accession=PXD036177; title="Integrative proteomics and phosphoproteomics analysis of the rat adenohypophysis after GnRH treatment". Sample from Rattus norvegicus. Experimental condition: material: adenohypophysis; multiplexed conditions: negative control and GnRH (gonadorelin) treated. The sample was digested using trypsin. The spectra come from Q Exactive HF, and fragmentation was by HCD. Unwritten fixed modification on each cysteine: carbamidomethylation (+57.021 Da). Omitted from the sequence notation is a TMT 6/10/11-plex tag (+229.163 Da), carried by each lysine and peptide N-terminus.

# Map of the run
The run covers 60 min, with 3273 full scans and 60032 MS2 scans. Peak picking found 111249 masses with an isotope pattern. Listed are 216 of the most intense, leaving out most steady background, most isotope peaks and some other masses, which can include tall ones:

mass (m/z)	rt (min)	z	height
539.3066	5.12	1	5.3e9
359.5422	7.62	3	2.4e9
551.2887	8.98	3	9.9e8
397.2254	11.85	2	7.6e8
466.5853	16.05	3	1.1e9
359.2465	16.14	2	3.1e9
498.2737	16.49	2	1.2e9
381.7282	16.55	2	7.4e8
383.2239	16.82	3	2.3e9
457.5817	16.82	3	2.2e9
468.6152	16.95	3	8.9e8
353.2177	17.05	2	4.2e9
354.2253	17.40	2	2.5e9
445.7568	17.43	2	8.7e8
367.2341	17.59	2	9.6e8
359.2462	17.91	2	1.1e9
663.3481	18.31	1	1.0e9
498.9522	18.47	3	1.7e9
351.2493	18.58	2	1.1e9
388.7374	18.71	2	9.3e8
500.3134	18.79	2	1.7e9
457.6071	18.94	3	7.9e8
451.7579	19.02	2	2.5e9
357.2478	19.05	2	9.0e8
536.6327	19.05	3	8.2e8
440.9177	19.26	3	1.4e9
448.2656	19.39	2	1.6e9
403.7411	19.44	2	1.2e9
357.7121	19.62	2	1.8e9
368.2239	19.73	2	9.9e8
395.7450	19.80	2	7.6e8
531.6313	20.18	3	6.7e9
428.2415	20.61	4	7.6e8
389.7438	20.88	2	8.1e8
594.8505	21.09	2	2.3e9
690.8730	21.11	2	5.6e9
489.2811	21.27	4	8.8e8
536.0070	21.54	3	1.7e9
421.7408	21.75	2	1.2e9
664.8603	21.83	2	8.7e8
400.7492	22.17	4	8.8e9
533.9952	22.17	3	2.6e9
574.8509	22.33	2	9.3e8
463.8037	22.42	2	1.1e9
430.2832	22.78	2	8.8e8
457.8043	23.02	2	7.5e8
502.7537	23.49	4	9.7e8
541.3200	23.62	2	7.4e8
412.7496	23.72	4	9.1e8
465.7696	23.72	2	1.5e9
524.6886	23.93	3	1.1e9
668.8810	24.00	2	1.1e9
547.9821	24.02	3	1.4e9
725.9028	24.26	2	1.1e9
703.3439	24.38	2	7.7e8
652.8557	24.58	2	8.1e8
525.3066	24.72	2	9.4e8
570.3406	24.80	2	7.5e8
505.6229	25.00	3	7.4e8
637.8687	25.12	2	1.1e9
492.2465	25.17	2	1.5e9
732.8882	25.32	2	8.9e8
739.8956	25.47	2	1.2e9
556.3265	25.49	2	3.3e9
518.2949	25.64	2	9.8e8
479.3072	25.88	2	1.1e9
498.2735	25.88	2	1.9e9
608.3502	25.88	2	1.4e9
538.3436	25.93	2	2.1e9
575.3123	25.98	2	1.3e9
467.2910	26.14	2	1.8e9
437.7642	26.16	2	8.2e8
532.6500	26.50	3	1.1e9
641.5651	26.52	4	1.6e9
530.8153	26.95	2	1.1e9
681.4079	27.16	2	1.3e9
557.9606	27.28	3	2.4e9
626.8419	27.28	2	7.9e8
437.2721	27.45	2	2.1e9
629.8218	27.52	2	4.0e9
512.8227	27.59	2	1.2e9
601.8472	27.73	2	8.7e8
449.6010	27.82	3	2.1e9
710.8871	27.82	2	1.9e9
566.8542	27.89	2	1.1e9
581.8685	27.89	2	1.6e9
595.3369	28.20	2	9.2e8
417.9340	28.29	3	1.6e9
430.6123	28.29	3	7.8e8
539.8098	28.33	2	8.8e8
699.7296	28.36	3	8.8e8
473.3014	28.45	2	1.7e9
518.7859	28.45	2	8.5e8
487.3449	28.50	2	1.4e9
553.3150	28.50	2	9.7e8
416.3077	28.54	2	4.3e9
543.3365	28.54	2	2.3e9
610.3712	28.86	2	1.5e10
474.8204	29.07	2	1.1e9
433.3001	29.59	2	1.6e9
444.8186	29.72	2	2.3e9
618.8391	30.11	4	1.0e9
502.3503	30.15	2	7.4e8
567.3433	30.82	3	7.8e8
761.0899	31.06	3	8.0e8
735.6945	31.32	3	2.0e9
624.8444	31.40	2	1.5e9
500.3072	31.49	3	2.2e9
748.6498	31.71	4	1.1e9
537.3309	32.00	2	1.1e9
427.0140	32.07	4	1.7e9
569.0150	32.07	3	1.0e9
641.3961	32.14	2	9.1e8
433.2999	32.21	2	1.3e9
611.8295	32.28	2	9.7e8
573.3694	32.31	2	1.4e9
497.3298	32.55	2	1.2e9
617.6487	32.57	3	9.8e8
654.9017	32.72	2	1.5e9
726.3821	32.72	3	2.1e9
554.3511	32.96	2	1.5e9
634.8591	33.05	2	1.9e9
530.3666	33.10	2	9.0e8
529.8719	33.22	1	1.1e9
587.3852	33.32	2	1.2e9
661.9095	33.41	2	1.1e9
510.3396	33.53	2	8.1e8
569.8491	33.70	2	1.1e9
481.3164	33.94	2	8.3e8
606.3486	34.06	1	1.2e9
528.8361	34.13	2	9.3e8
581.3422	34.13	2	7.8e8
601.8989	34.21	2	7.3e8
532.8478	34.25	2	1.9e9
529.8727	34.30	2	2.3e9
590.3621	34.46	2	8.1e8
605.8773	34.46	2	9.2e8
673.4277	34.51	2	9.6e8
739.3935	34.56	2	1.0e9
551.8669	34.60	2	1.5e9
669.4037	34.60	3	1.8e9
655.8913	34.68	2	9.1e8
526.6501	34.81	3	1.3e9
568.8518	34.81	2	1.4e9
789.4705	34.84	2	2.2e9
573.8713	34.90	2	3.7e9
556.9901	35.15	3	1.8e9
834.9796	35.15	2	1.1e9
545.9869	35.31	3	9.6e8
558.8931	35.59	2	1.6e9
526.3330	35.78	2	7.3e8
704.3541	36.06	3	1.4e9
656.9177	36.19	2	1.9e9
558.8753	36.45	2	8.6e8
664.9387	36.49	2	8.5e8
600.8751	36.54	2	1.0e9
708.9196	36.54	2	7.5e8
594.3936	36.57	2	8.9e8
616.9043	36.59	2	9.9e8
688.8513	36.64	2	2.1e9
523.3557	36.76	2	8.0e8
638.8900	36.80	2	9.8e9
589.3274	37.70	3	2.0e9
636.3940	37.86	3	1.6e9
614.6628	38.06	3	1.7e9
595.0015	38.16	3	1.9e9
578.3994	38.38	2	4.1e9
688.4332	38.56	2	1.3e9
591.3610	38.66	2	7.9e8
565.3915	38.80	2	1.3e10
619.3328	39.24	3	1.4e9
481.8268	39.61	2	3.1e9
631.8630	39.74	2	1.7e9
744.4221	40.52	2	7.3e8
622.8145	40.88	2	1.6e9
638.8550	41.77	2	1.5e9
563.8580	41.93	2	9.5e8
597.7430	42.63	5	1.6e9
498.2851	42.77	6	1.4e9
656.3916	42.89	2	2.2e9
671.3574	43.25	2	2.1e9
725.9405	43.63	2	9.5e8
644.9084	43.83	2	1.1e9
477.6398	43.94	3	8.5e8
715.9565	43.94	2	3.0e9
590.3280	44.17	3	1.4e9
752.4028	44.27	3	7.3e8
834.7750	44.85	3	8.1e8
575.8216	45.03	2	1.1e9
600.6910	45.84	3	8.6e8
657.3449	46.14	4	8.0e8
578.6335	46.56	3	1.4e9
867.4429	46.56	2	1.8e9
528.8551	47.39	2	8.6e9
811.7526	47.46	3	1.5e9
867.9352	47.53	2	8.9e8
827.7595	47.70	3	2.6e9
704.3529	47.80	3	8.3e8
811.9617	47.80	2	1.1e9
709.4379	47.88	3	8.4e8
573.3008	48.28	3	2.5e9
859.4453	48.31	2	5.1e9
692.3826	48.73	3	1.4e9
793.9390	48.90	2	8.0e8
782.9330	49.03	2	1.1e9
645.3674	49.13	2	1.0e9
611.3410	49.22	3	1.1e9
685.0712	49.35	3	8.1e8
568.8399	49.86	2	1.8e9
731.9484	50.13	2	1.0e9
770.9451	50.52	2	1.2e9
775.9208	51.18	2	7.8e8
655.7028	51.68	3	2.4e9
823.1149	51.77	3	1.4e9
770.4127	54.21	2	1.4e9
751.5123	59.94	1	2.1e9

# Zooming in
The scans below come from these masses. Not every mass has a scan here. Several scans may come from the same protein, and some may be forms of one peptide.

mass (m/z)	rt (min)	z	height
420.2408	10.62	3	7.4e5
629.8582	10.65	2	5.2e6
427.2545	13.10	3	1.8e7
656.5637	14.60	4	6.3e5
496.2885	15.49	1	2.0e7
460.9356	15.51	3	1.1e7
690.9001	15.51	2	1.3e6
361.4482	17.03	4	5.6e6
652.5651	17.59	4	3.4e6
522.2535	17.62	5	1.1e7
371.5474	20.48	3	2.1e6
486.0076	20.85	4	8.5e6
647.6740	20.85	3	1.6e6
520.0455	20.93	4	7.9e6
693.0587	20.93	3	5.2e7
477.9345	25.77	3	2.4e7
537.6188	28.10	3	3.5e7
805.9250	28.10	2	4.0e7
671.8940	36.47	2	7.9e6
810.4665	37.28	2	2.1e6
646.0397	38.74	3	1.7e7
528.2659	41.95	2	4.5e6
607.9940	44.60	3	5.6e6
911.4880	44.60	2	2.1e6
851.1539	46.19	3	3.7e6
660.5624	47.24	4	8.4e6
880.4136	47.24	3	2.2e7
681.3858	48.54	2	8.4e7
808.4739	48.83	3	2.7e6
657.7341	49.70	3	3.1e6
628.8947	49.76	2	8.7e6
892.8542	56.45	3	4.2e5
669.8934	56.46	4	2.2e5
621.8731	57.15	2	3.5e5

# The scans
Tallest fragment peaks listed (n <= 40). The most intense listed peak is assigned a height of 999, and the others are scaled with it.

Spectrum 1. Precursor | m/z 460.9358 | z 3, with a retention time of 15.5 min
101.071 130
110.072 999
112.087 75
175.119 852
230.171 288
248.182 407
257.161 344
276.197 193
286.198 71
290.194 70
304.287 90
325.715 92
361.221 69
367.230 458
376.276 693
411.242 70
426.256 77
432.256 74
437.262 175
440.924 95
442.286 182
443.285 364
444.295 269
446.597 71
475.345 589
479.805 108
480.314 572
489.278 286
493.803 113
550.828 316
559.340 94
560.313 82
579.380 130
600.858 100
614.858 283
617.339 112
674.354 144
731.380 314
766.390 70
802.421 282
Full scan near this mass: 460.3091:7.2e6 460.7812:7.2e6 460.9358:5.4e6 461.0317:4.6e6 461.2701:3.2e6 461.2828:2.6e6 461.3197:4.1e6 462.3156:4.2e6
Best candidate: HLVAGGGAGAVSR
Estimated probability: 99%
From: Mitochondrial adenyl nucleotide antiporter SLC25A25 (Slc25a25, Q8K3P6)
Peaks accounted for:
110.072,immonium H
112.087,immonium R-NH3
175.119,y1
230.171,whole tag
290.194,b3^2
325.715,b4^2
361.221,y3
367.230,b1
411.242,b7^2
432.256,y4
480.314,b2
489.278,y5
560.313,y6
579.380,b3
617.339,y7
674.354,y8
731.380,y9
802.421,y10

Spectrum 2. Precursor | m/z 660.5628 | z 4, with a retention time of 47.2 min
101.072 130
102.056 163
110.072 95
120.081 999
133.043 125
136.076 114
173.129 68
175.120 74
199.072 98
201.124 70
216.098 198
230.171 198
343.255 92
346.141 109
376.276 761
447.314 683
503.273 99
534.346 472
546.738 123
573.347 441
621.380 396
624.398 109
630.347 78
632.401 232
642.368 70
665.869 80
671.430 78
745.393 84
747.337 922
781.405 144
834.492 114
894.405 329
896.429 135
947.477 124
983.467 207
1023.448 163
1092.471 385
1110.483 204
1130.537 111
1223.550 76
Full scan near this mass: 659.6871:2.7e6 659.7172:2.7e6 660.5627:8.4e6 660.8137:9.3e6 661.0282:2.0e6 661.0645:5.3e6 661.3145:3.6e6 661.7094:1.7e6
Best candidate: SGEEDFESLASQFSDCSSAK
Estimated probability: 99%
From: Peptidyl-prolyl cis-trans isomerase (Pin1, B0BNL2)
Peaks accounted for:
101.072,immonium Q
102.056,immonium E
120.081,immonium F
133.043,immonium C(cam)
173.129,internal-SL-CO
201.124,internal-SL
216.098,internal-SQ
230.171,whole tag
376.276,y1
447.314,y2
534.346,y3
621.380,y4
747.337,b5
781.405,y5
894.405,b6
896.429,y6
983.467,y7
1023.448,b7
1092.471,b8-H2O
1110.483,b8
1130.537,y8

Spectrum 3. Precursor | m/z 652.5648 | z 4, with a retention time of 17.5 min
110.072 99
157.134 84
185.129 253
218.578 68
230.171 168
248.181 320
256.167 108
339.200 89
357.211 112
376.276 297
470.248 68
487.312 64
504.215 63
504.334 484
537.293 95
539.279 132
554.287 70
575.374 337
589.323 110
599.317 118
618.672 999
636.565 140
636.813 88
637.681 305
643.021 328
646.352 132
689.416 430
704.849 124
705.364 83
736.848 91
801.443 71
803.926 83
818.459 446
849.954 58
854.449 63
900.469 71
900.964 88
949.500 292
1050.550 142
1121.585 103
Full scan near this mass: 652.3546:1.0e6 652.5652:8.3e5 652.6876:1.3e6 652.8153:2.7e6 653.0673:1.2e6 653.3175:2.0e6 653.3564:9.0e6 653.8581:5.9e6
Best candidate: LMDHGQSHPDDKDM(ox)YSTR
Estimated probability: 60%
From: MICOS complex subunit (Apool, A6IV95), if the peptide is right
Peaks accounted for:
110.072,immonium H
230.171,whole tag
589.323,b3
636.565,prec-CH4SO^4
636.813,prec-CH4SO^4 iso1
704.849,y10-CH4SO^2
736.848,y10^2

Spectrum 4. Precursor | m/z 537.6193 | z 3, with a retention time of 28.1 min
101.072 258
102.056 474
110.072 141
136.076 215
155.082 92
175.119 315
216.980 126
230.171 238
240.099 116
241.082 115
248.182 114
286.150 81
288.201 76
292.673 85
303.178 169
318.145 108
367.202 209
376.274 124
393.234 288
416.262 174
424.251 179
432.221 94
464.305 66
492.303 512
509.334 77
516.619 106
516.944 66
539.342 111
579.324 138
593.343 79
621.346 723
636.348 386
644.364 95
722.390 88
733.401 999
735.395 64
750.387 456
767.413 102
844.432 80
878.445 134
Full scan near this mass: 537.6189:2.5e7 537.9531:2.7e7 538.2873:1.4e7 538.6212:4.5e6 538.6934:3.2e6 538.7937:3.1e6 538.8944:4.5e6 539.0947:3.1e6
Best candidate: YVEEQPGYLQR
Estimated probability: 99%
From: MICOS complex subunit (Apool, A6IV95)
Peaks accounted for:
101.072,immonium Q
102.056,immonium E
136.076,immonium Y
155.082,internal-PG
175.119,y1
230.171,whole tag
286.150,y2-NH3
303.178,y2
318.145,internal-PGY
367.202,y6^2
393.234,b1
416.262,y3
464.305,a2
492.303,b2
579.324,y4
621.346,b3
636.348,y5
722.390,a4
733.401,y6
750.387,b4
844.432,y7-NH3
878.445,b5

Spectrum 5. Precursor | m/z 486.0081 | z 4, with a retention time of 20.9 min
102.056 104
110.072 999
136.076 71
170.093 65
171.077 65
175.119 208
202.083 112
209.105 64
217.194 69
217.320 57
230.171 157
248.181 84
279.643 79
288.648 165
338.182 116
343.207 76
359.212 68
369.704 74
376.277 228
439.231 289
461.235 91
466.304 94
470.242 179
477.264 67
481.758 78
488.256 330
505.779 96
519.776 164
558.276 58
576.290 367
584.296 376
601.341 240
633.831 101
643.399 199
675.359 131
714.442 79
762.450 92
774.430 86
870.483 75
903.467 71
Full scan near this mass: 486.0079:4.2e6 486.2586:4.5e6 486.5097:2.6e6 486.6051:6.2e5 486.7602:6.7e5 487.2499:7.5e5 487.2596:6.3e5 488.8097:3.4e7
Best candidate: EEIHSNVEVVHTYR
Estimated probability: 99%
From: Protein NDRG1 (Ndrg1, Q6JE36)
Peaks accounted for:
102.056,immonium E
110.072,immonium H
136.076,immonium Y
175.119,y1
202.083,internal-SN
230.171,whole tag
279.643,y4-H2O^2
288.648,y4^2
338.182,y2
359.212,b1
369.704,b4^2
439.231,y3
461.235,b6-H2O^2
470.242,b6^2
488.256,b2
519.776,b7^2
558.276,y4-H2O
576.290,y4
584.296,b8^2
601.341,b3
633.831,b9^2
675.359,y5
774.430,y6
903.467,y7

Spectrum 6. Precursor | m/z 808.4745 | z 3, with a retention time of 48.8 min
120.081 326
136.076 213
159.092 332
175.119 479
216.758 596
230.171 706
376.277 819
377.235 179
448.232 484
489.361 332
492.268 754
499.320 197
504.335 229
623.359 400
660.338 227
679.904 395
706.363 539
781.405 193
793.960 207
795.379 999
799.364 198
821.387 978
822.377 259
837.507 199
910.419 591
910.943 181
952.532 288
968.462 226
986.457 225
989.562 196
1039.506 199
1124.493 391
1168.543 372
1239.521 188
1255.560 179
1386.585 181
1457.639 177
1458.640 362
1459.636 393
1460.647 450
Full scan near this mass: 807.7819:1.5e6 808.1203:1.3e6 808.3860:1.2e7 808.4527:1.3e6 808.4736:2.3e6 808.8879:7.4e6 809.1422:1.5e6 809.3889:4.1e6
Best candidate: SKEEALELIN(deam)GYIQK
Estimated probability: 80%
From: Peptidyl-prolyl cis-trans isomerase (Pin1, B0BNL2), if the peptide is right
Peaks accounted for:
136.076,immonium Y
230.171,whole tag
376.277,y1
504.335,y2
623.359,b7^2
679.904,b8^2
793.960,b10^2
837.507,y5
952.532,y6

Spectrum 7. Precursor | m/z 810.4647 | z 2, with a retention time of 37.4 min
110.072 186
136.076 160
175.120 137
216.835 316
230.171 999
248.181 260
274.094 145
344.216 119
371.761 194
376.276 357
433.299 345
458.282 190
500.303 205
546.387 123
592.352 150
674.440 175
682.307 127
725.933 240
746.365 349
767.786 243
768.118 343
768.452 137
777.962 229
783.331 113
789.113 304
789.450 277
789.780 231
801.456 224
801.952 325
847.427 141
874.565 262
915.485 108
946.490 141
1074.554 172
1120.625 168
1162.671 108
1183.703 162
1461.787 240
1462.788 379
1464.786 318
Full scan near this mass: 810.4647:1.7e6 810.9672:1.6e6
Best candidate: NGVMDTVQIGK
Estimated probability: 99%
From: MICOS complex subunit (Apool, A6IV95)
Peaks accounted for:
230.171,whole tag
344.216,b1
376.276,y1
433.299,y2
500.303,b3
546.387,y3
674.440,y4
746.365,b5
801.456,prec-H2O^2
801.952,prec-NH3^2
847.427,b6
874.565,y6
946.490,b7
1074.554,b8
1120.625,y8

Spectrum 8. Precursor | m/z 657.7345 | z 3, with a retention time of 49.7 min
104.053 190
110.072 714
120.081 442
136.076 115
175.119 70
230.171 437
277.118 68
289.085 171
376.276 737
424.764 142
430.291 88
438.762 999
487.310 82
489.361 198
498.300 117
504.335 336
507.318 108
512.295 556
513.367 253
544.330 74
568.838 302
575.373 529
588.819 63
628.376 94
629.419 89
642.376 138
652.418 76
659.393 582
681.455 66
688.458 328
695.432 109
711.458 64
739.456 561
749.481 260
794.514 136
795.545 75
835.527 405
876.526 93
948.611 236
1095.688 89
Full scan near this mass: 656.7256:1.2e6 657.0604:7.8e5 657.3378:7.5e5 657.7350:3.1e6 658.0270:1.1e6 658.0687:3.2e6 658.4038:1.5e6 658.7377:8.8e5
Best candidate: GLLPEHFLFLAQK
Estimated probability: 99%
From: Signal transducer and activator of transcription (Stat6, A0ABK0M257)
Peaks accounted for:
110.072,immonium H
120.081,immonium F
230.171,whole tag
376.276,y1
438.762,b6^2
487.310,y2-NH3
504.335,y2
512.295,b7^2
568.838,b8^2
575.373,y3
642.376,b9^2
688.458,y4
711.458,a5
739.456,b5
835.527,y5
948.611,y6
1095.688,y7

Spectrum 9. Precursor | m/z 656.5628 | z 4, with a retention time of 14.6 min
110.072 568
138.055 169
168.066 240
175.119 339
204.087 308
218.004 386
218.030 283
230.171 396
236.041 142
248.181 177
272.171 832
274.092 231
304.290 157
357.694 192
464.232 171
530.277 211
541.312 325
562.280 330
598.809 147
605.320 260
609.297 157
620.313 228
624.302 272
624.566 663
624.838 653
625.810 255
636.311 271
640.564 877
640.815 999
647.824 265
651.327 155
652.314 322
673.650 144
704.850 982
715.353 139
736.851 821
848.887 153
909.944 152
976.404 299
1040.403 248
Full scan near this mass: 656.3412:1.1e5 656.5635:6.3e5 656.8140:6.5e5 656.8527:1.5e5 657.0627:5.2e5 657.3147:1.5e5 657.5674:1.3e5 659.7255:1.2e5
Best candidate: LM(ox)DHGQSHPDDKDM(ox)YSTR
Estimated probability: 60%
From: MICOS complex subunit (Apool, A6IV95), if the peptide is right
Peaks accounted for:
110.072,immonium H
175.119,y1
230.171,whole tag
464.232,b6^2
605.320,b3
609.297,y5-CH4SO
640.564,prec-CH4SO^4
640.815,prec-CH4SO^4 iso1
652.314,prec-NH3^4
673.650,y15^3
704.850,y10-CH4SO^2
736.851,y10^2
848.887,y12^2
909.944,b12-NH3^2

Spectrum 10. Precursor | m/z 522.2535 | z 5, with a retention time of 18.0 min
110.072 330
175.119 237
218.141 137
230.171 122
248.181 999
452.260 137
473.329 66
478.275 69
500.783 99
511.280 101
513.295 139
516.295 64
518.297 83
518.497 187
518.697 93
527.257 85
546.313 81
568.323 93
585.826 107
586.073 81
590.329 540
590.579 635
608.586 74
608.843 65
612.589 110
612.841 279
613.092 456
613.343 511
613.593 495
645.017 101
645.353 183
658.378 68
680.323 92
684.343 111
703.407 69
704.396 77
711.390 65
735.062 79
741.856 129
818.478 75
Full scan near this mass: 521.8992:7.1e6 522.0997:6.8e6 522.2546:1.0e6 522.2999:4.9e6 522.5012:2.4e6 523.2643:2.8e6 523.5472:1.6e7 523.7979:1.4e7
Best candidate: LM(ox)DHGQSHPDDKDMYSTR
Estimated probability: 45%
Competing matches: LMDHGQSHPDDKDM(ox)YSTR [15%]
These differ only in where the modification sits.
From: MICOS complex subunit (Apool, A6IV95), if the peptide is right
Fragments explained for the first candidate:
110.072,immonium H
175.119,y1
230.171,whole tag
680.323,y9^2

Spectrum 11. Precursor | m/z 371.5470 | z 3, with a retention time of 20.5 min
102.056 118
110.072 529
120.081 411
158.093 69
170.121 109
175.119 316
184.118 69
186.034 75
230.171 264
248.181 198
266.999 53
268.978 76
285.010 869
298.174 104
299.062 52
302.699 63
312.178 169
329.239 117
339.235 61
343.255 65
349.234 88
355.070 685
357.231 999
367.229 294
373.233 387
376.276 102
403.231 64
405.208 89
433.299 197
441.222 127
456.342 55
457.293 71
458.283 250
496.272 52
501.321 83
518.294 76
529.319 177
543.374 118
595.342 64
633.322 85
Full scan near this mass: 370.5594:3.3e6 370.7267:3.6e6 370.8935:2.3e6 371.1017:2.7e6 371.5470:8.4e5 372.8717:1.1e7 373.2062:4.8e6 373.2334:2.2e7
Best candidate: HLDLTER
Estimated probability: 95%
From: Tyrosine-protein phosphatase non-receptor type (Ptpn4, G3V6B9)
Peaks accounted for:
102.056,immonium E
110.072,immonium H
158.093,y1-NH3
175.119,y1
184.118,b1^2
230.171,whole tag
298.174,b3^2
339.235,a1
367.229,b1
405.208,y3
518.294,y4
595.342,b3
633.322,y5

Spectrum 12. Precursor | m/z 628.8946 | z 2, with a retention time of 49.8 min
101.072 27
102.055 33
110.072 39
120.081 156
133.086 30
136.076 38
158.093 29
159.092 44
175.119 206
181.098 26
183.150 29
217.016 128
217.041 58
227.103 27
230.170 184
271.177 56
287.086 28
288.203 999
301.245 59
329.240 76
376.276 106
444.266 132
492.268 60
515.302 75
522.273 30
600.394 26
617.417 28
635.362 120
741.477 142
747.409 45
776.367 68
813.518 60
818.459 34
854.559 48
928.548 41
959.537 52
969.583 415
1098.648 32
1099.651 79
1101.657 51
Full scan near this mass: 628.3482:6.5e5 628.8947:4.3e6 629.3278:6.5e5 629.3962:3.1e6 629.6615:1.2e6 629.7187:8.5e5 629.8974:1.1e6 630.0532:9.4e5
Best candidate: VDALLIDLR
Estimated probability: 99%
From: Mediator of RNA polymerase II transcription subunit 6 (Med6, A0ABZ3NNJ8)
Peaks accounted for:
158.093,y1-NH3
175.119,y1
230.170,whole tag
271.177,y2-NH3
288.203,y2
301.245,a1
329.240,b1
444.266,b2
515.302,b3
741.477,b5
813.518,y7
854.559,b6
928.548,y8
969.583,b7

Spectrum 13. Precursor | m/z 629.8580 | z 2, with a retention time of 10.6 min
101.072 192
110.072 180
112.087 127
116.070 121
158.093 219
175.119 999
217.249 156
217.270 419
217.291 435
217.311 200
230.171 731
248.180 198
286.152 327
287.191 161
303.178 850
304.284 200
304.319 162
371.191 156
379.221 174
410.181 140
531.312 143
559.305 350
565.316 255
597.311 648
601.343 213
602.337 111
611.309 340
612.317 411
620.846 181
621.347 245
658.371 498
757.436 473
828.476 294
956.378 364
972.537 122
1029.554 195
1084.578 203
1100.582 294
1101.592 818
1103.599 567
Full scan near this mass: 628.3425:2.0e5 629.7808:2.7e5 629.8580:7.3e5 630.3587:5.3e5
Best candidate: GSGQVVAQQR
Estimated probability: 99%
From: Dihydropyrimidinase-related protein 2 (Dpysl2, A0A8I6ANE0)
Peaks accounted for:
101.072,immonium Q
112.087,immonium R-NH3
158.093,y1-NH3
175.119,y1
230.171,whole tag
286.152,y2-NH3
287.191,b1
303.178,y2
531.312,a4
559.305,b4
601.343,y5
620.846,prec-H2O^2
621.347,prec-NH3^2
658.371,b5
757.436,b6
828.476,b7
972.537,y9
1084.578,b9

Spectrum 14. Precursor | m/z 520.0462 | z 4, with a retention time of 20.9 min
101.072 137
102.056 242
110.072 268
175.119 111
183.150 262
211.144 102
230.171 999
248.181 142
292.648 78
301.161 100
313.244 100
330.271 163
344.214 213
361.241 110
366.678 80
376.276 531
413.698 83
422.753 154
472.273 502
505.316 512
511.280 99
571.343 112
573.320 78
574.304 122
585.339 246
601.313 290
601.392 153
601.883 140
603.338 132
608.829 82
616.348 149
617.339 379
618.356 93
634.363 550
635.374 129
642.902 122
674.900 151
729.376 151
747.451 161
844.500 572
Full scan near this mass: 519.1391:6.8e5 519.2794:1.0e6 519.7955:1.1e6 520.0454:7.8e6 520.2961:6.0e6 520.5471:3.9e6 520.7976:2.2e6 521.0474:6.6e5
Best candidate: NQEQM(ox)KPLEEK
Estimated probability: 99%
From: 26S proteasome regulatory subunit 4 (Psmc1, P62193)
Peaks accounted for:
101.072,immonium Q
102.056,immonium E
183.150,internal-PL-CO
211.144,internal-PL
230.171,whole tag
344.214,b1
376.276,y1
422.753,y5^2
472.273,b2
505.316,y2
573.320,a3
601.313,b3
608.829,b6-NH3^2
616.348,y3-H2O
617.339,b6^2
634.363,y3
642.902,y7-CH4SO^2
674.900,y7^2
729.376,b4
747.451,y4
844.500,y5

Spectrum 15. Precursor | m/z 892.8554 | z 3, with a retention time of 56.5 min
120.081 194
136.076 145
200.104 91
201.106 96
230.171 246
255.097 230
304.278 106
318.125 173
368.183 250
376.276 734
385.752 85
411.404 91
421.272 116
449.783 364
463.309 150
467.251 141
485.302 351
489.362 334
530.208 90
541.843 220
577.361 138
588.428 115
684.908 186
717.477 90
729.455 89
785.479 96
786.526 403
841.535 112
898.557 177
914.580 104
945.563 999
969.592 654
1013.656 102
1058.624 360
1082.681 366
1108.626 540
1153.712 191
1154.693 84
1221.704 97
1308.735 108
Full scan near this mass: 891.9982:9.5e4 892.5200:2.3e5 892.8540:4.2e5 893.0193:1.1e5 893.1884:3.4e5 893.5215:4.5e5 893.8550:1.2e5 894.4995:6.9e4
Best candidate: LVAGSLAGAIAQSSIYPMEVLK
Estimated probability: 99%
From: Mitochondrial adenyl nucleotide antiporter SLC25A25 (Slc25a25, Q8K3P6)
Peaks accounted for:
136.076,immonium Y
200.104,internal-AQ
230.171,whole tag
376.276,y1
489.362,y2
588.428,y3
717.477,y4
841.535,b7
898.557,b8
945.563,y6
969.592,b9
1082.681,b10
1108.626,y7
1153.712,b11
1221.704,y8
1308.735,y9

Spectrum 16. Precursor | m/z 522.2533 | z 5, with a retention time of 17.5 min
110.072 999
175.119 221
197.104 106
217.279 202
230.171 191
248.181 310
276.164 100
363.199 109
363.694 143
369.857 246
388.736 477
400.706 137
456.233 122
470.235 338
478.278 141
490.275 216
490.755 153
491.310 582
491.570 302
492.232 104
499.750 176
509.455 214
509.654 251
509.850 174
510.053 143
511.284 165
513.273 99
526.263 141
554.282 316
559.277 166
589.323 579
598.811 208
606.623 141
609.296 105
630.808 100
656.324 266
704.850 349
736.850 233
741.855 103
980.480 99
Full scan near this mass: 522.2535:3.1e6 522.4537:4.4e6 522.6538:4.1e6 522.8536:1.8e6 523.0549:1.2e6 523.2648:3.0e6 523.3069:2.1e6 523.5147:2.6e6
Best candidate: LMDHGQSHPDDKDM(ox)YSTR
Estimated probability: 99%
From: MICOS complex subunit (Apool, A6IV95)
Peaks accounted for:
110.072,immonium H
175.119,y1
230.171,whole tag
276.164,y2
363.199,y3
363.694,b4^2
456.233,b6^2
491.570,y10^3
499.750,b7^2
509.455,prec-CH4SO^5
509.654,prec-CH4SO^5 iso1
509.850,prec-CH4SO^5 iso2
510.053,prec-CH4SO^5 iso3
526.263,y4
559.277,b8-H2O^2
589.323,b3
598.811,y8-CH4SO^2
609.296,y5-CH4SO
630.808,y8^2
704.850,y10-CH4SO^2
736.850,y10^2
980.480,b7-H2O

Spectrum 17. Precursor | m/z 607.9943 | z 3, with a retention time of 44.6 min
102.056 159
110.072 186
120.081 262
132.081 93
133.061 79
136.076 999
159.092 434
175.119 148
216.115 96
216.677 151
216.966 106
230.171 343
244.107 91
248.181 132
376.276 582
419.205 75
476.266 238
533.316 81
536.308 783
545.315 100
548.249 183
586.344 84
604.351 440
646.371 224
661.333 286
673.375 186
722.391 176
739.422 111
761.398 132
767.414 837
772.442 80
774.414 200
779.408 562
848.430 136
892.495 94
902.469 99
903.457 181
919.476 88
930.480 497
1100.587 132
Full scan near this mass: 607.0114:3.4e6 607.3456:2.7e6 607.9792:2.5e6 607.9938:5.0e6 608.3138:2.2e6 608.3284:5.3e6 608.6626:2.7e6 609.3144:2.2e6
Best candidate: TTTAYYIGWCK
Estimated probability: 99%
From: MICOS complex subunit (Apool, A6IV95)
Peaks accounted for:
136.076,immonium Y
159.092,immonium W
216.115,internal-GW-CO
230.171,whole tag
244.107,internal-GW
376.276,y1
533.316,b3
536.308,y2
586.344,b4-H2O
604.351,b4
722.391,y3
739.422,a5
761.398,y4-H2O
767.414,b5
779.408,y4
892.495,y5
930.480,b6
1100.587,b8

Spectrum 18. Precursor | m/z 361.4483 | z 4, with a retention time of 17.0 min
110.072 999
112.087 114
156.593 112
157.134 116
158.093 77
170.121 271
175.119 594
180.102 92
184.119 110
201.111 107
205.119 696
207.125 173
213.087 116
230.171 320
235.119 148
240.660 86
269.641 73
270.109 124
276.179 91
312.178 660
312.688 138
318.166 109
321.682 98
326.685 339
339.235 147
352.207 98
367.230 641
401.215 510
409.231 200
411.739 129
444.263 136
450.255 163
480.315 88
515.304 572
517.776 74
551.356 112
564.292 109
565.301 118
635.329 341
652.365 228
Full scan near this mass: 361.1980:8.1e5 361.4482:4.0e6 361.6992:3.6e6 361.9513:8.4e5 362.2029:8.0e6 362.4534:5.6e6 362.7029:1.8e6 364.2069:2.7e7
Best candidate: DVAHLGPDPHR
Estimated probability: 99%
From: Dihydropyrimidinase-related protein 2 (Dpysl2, A0A8I6ANE0)
Peaks accounted for:
110.072,immonium H
112.087,immonium R-NH3
156.593,y2^2
158.093,y1-NH3
175.119,y1
205.119,y3^2
207.125,internal-PH-CO
213.087,internal-PD
230.171,whole tag
235.119,internal-PH
270.109,internal-GPD
312.178,y2
326.685,b4^2
409.231,y3
411.739,b6^2
444.263,b2
515.304,b3
517.776,b8^2
652.365,b4

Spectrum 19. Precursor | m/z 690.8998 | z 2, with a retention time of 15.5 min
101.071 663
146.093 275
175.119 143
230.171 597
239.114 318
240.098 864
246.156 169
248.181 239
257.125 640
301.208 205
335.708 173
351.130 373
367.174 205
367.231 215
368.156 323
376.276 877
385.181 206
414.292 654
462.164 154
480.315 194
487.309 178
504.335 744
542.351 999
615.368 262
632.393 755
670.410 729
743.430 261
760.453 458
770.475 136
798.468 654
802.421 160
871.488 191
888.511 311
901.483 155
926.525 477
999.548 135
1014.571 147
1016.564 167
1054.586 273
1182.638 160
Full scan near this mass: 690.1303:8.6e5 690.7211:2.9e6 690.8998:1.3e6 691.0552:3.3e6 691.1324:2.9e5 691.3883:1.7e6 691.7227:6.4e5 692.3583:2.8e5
The same neutral mass as scan 1, in a different charge state and at about the same time. The peaks in common include scan 1's b1, b2, y1 and y10.
Best candidate: HLVAGGGAGAVSR
Estimated probability: 90%
From: Mitochondrial adenyl nucleotide antiporter SLC25A25 (Slc25a25, Q8K3P6)
Peaks accounted for:
175.119,y1
230.171,whole tag
367.231,b1
480.315,b2
802.421,y10
901.483,y11
1014.571,y12

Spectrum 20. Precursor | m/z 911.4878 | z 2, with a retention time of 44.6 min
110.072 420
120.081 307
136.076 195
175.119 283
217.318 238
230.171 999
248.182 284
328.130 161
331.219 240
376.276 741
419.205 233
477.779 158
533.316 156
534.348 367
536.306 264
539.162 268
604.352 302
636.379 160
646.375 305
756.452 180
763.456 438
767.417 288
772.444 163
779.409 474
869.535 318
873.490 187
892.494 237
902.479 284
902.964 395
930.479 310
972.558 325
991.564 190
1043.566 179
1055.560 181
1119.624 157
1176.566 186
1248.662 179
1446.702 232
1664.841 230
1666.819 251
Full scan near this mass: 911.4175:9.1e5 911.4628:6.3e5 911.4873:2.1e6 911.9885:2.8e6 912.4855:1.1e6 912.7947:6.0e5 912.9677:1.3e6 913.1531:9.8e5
The same neutral mass as scan 17, at another charge and at about the same time. Recurring here: that scan's b3, b4, b5, b6, y1, y2, y4 and y5.
Best candidate: TTTAYYIGWCK
Estimated probability: 99%
From: MICOS complex subunit (Apool, A6IV95)
Peaks accounted for:
136.076,immonium Y
230.171,whole tag
331.219,b1
376.276,y1
533.316,b3
536.306,y2
604.352,b4
767.417,b5
779.409,y4
892.494,y5
902.479,prec-H2O^2
930.479,b6
1043.566,b7
1055.560,y6
1446.702,b10

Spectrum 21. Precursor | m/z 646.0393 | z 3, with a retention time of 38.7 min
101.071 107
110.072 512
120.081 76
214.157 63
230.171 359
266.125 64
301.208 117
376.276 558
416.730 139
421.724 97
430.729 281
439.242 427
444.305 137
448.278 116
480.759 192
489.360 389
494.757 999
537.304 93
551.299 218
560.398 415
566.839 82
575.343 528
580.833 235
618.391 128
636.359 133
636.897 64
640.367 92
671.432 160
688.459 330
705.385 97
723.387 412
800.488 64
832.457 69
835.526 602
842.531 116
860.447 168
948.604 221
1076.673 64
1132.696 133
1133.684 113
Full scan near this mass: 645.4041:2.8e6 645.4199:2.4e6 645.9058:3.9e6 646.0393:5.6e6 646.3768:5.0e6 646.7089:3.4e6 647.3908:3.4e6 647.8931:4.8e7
Best candidate: AYATSHQIFQAIK
Estimated probability: 99%
From: MICOS complex subunit (Apool, A6IV95)
Peaks accounted for:
101.071,immonium Q
110.072,immonium H
120.081,immonium F
230.171,whole tag
266.125,internal-HQ
301.208,b1
376.276,y1
421.724,b6-H2O^2
430.729,b6^2
489.360,y2
494.757,b7^2
551.299,b8^2
560.398,y3
636.359,b4
640.367,prec-NH3^3
671.432,y4-NH3
688.459,y4
705.385,b5-H2O
723.387,b5
832.457,a6
835.526,y5
860.447,b6
948.604,y6
1076.673,y7

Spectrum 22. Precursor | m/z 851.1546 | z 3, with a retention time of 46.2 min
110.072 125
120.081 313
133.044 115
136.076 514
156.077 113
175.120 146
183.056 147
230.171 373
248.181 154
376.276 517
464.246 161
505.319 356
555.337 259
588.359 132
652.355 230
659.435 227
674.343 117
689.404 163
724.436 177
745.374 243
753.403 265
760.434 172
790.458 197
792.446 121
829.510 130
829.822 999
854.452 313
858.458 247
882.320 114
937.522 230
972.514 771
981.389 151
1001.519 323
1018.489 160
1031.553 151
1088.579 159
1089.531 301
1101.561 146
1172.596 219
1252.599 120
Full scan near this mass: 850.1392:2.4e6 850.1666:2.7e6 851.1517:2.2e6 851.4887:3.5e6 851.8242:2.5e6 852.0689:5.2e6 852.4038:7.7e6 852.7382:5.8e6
Best candidate: VLM(ox)EIFQKPQEQTEK
Estimated probability: 60%
Competing matches: FIYATVKQSSVDIYFRR [15%]
The evidence is split between these peptides.
From: Neuromedin-U (Nmu, P12760), if the peptide is right
Fragments explained for the first candidate:
120.081,immonium F
230.171,whole tag
376.276,y1
505.319,y2
588.359,y3-H2O
829.822,prec-CH4SO^3
1088.579,y7

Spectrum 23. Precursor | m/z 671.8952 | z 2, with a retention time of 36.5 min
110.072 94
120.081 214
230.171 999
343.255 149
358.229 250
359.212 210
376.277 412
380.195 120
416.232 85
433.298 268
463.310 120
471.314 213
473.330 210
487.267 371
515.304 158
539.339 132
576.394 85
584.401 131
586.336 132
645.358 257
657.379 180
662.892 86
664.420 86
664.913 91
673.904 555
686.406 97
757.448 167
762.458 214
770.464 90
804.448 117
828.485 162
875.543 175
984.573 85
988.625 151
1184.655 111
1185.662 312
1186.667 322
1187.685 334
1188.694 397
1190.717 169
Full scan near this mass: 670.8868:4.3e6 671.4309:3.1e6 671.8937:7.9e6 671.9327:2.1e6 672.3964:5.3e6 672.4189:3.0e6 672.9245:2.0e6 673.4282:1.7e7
Best candidate: EGVAAFYK
Estimated probability: 99%
From: Mitochondrial adenyl nucleotide antiporter SLC25A25 (Slc25a25, Q8K3P6)
Peaks accounted for:
120.081,immonium F
230.171,whole tag
359.212,b1
376.277,y1
416.232,b2
515.304,b3
539.339,y2
586.336,b4
657.379,b5
662.892,prec-H2O^2
686.406,y3
757.448,y4
804.448,b6
828.485,y5
984.573,y7

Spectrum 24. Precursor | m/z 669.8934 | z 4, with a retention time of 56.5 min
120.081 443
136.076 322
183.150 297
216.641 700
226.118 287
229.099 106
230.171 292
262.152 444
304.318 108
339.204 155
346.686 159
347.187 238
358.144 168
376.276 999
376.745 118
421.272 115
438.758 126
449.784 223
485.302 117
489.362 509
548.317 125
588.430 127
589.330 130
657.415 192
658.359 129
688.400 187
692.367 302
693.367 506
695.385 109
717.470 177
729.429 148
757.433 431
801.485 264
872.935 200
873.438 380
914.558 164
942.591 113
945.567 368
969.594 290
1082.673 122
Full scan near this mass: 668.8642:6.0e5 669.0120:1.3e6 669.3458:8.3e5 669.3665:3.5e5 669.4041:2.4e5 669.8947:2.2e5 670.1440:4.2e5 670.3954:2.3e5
The same neutral mass as scan 15, in a different charge state and at about the same time. Recurring here: scan 15's b9, b10, y1, y2, y3, y4 and y6.
Best candidate: LVAGSLAGAIAQSSIYPMEVLK
Estimated probability: 90%
From: Mitochondrial adenyl nucleotide antiporter SLC25A25 (Slc25a25, Q8K3P6)
Peaks accounted for:
136.076,immonium Y
230.171,whole tag
358.144,internal-PME
376.276,y1
489.362,y2
588.430,y3
657.415,b5
717.470,y4
945.567,y6
969.594,b9
1082.673,b10
Likely interfering peptide: IEEGVPQLLIVLTAER (3+, m/z 670.40): y5 589.330, b4 658.359, y6 688.400, b5 757.433, y7 801.485

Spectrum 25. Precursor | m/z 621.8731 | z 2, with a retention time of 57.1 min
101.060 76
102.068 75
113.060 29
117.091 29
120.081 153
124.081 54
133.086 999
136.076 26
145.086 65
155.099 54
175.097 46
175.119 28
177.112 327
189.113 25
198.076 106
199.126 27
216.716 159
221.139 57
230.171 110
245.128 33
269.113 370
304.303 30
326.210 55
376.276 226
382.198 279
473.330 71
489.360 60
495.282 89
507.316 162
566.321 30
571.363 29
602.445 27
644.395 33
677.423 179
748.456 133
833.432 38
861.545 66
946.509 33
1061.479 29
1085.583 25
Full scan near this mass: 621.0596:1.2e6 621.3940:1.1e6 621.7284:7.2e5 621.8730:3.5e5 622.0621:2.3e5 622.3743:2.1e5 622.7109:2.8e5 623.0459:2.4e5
Best candidate: no reliable match

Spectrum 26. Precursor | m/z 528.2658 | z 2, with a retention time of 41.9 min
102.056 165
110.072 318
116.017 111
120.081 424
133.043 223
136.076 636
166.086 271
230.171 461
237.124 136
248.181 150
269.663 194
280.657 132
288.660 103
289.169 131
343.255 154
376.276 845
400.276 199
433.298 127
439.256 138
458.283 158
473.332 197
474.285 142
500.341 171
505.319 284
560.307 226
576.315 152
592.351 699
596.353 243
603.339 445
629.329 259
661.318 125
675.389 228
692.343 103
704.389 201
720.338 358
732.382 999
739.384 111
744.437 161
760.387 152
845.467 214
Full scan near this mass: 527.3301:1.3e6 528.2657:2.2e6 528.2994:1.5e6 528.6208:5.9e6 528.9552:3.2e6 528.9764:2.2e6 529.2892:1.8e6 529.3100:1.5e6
Best candidate: AVCCVAF
Estimated probability: 60%
From: Echinoderm microtubule-associated protein-like 2 (Eml2, Q6P6T4), if the peptide is right
Peaks accounted for:
120.081,immonium F
133.043,immonium C(cam)
166.086,y1
230.171,whole tag
237.124,y2
400.276,b2
560.307,b3
692.343,a4
720.338,b4

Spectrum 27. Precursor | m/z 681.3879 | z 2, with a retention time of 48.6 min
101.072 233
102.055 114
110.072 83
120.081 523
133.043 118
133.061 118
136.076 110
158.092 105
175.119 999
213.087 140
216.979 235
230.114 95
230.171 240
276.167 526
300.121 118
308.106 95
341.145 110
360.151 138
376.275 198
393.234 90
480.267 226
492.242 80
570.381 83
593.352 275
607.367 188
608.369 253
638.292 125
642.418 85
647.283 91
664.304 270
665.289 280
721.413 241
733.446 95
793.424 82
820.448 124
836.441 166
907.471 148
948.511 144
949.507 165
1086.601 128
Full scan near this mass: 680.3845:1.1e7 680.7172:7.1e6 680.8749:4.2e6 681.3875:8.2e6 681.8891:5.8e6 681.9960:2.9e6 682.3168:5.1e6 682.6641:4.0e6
Best candidate: WLLLDTDTR
Estimated probability: 99%
From: Echinoderm microtubule-associated protein-like 2 (Eml2, Q6P6T4)
Peaks accounted for:
158.092,y1-NH3
175.119,y1
230.171,whole tag
276.167,y2
492.242,y4
642.418,b3
1086.601,b7

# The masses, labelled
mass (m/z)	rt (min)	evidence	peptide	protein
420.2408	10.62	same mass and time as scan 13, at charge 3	GSGQVVAQQR	Dpysl2
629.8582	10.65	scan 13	GSGQVVAQQR	Dpysl2
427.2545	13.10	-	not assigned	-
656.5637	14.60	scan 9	LM(ox)DHGQSHPDDKDM(ox)YSTR (uncertain)	Apool, if the peptide is right
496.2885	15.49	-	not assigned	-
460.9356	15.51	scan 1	HLVAGGGAGAVSR	Slc25a25
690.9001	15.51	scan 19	HLVAGGGAGAVSR	Slc25a25
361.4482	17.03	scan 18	DVAHLGPDPHR	Dpysl2
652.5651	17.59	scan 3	LMDHGQSHPDDKDM(ox)YSTR (uncertain)	Apool, if the peptide is right
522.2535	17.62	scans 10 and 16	LMDHGQSHPDDKDM(ox)YSTR	Apool
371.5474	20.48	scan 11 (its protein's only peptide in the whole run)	HLDLTER	Ptpn4 (rests on one peptide)
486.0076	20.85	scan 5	EEIHSNVEVVHTYR	Ndrg1
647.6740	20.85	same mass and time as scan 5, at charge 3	EEIHSNVEVVHTYR	Ndrg1
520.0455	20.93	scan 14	NQEQM(ox)KPLEEK	Psmc1
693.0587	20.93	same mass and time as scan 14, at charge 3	NQEQM(ox)KPLEEK	Psmc1
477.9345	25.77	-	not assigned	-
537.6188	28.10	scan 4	YVEEQPGYLQR	Apool
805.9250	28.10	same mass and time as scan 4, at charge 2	YVEEQPGYLQR	Apool
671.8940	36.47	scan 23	EGVAAFYK	Slc25a25
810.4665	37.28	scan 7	NGVMDTVQIGK	Apool
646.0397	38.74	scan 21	AYATSHQIFQAIK	Apool
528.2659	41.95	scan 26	AVCCVAF (uncertain)	Eml2, if the peptide is right
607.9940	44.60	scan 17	TTTAYYIGWCK	Apool
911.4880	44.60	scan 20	TTTAYYIGWCK	Apool
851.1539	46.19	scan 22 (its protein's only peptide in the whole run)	VLM(ox)EIFQKPQEQTEK (uncertain)	Nmu, if the peptide is right (rests on one peptide)
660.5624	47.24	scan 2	SGEEDFESLASQFSDCSSAK	Pin1
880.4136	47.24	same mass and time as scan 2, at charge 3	SGEEDFESLASQFSDCSSAK	Pin1
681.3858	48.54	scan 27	WLLLDTDTR	Eml2
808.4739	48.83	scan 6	SKEEALELIN(deam)GYIQK (uncertain)	Pin1, if the peptide is right
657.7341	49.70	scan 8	GLLPEHFLFLAQK	Stat6
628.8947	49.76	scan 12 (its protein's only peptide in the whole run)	VDALLIDLR	Med6 (rests on one peptide)
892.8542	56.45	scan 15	LVAGSLAGAIAQSSIYPMEVLK	Slc25a25
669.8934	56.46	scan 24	LVAGSLAGAIAQSSIYPMEVLK	Slc25a25
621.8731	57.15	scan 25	not assigned	-

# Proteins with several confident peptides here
- Scans 1, 15, 19, 23 and 24: 3 peptides of Mitochondrial adenyl nucleotide antiporter SLC25A25 (Slc25a25, Q8K3P6). These scans cover residues 189-201, 284-305 and 330-337 of its 469 residues.
- Scans 4, 7, 16, 17, 20 and 21: 5 peptides of MICOS complex subunit (Apool, A6IV95). These scans cover residues 53-63, 70-80, 88-98, 168-180 and 247-264 of its 265 residues. Scans 3, 9 and 10 may belong here too.
- Scans 13 and 18: 2 peptides of Dihydropyrimidinase-related protein 2 (Dpysl2, A0A8I6ANE0). These scans cover residues 60-80 of its 673 residues.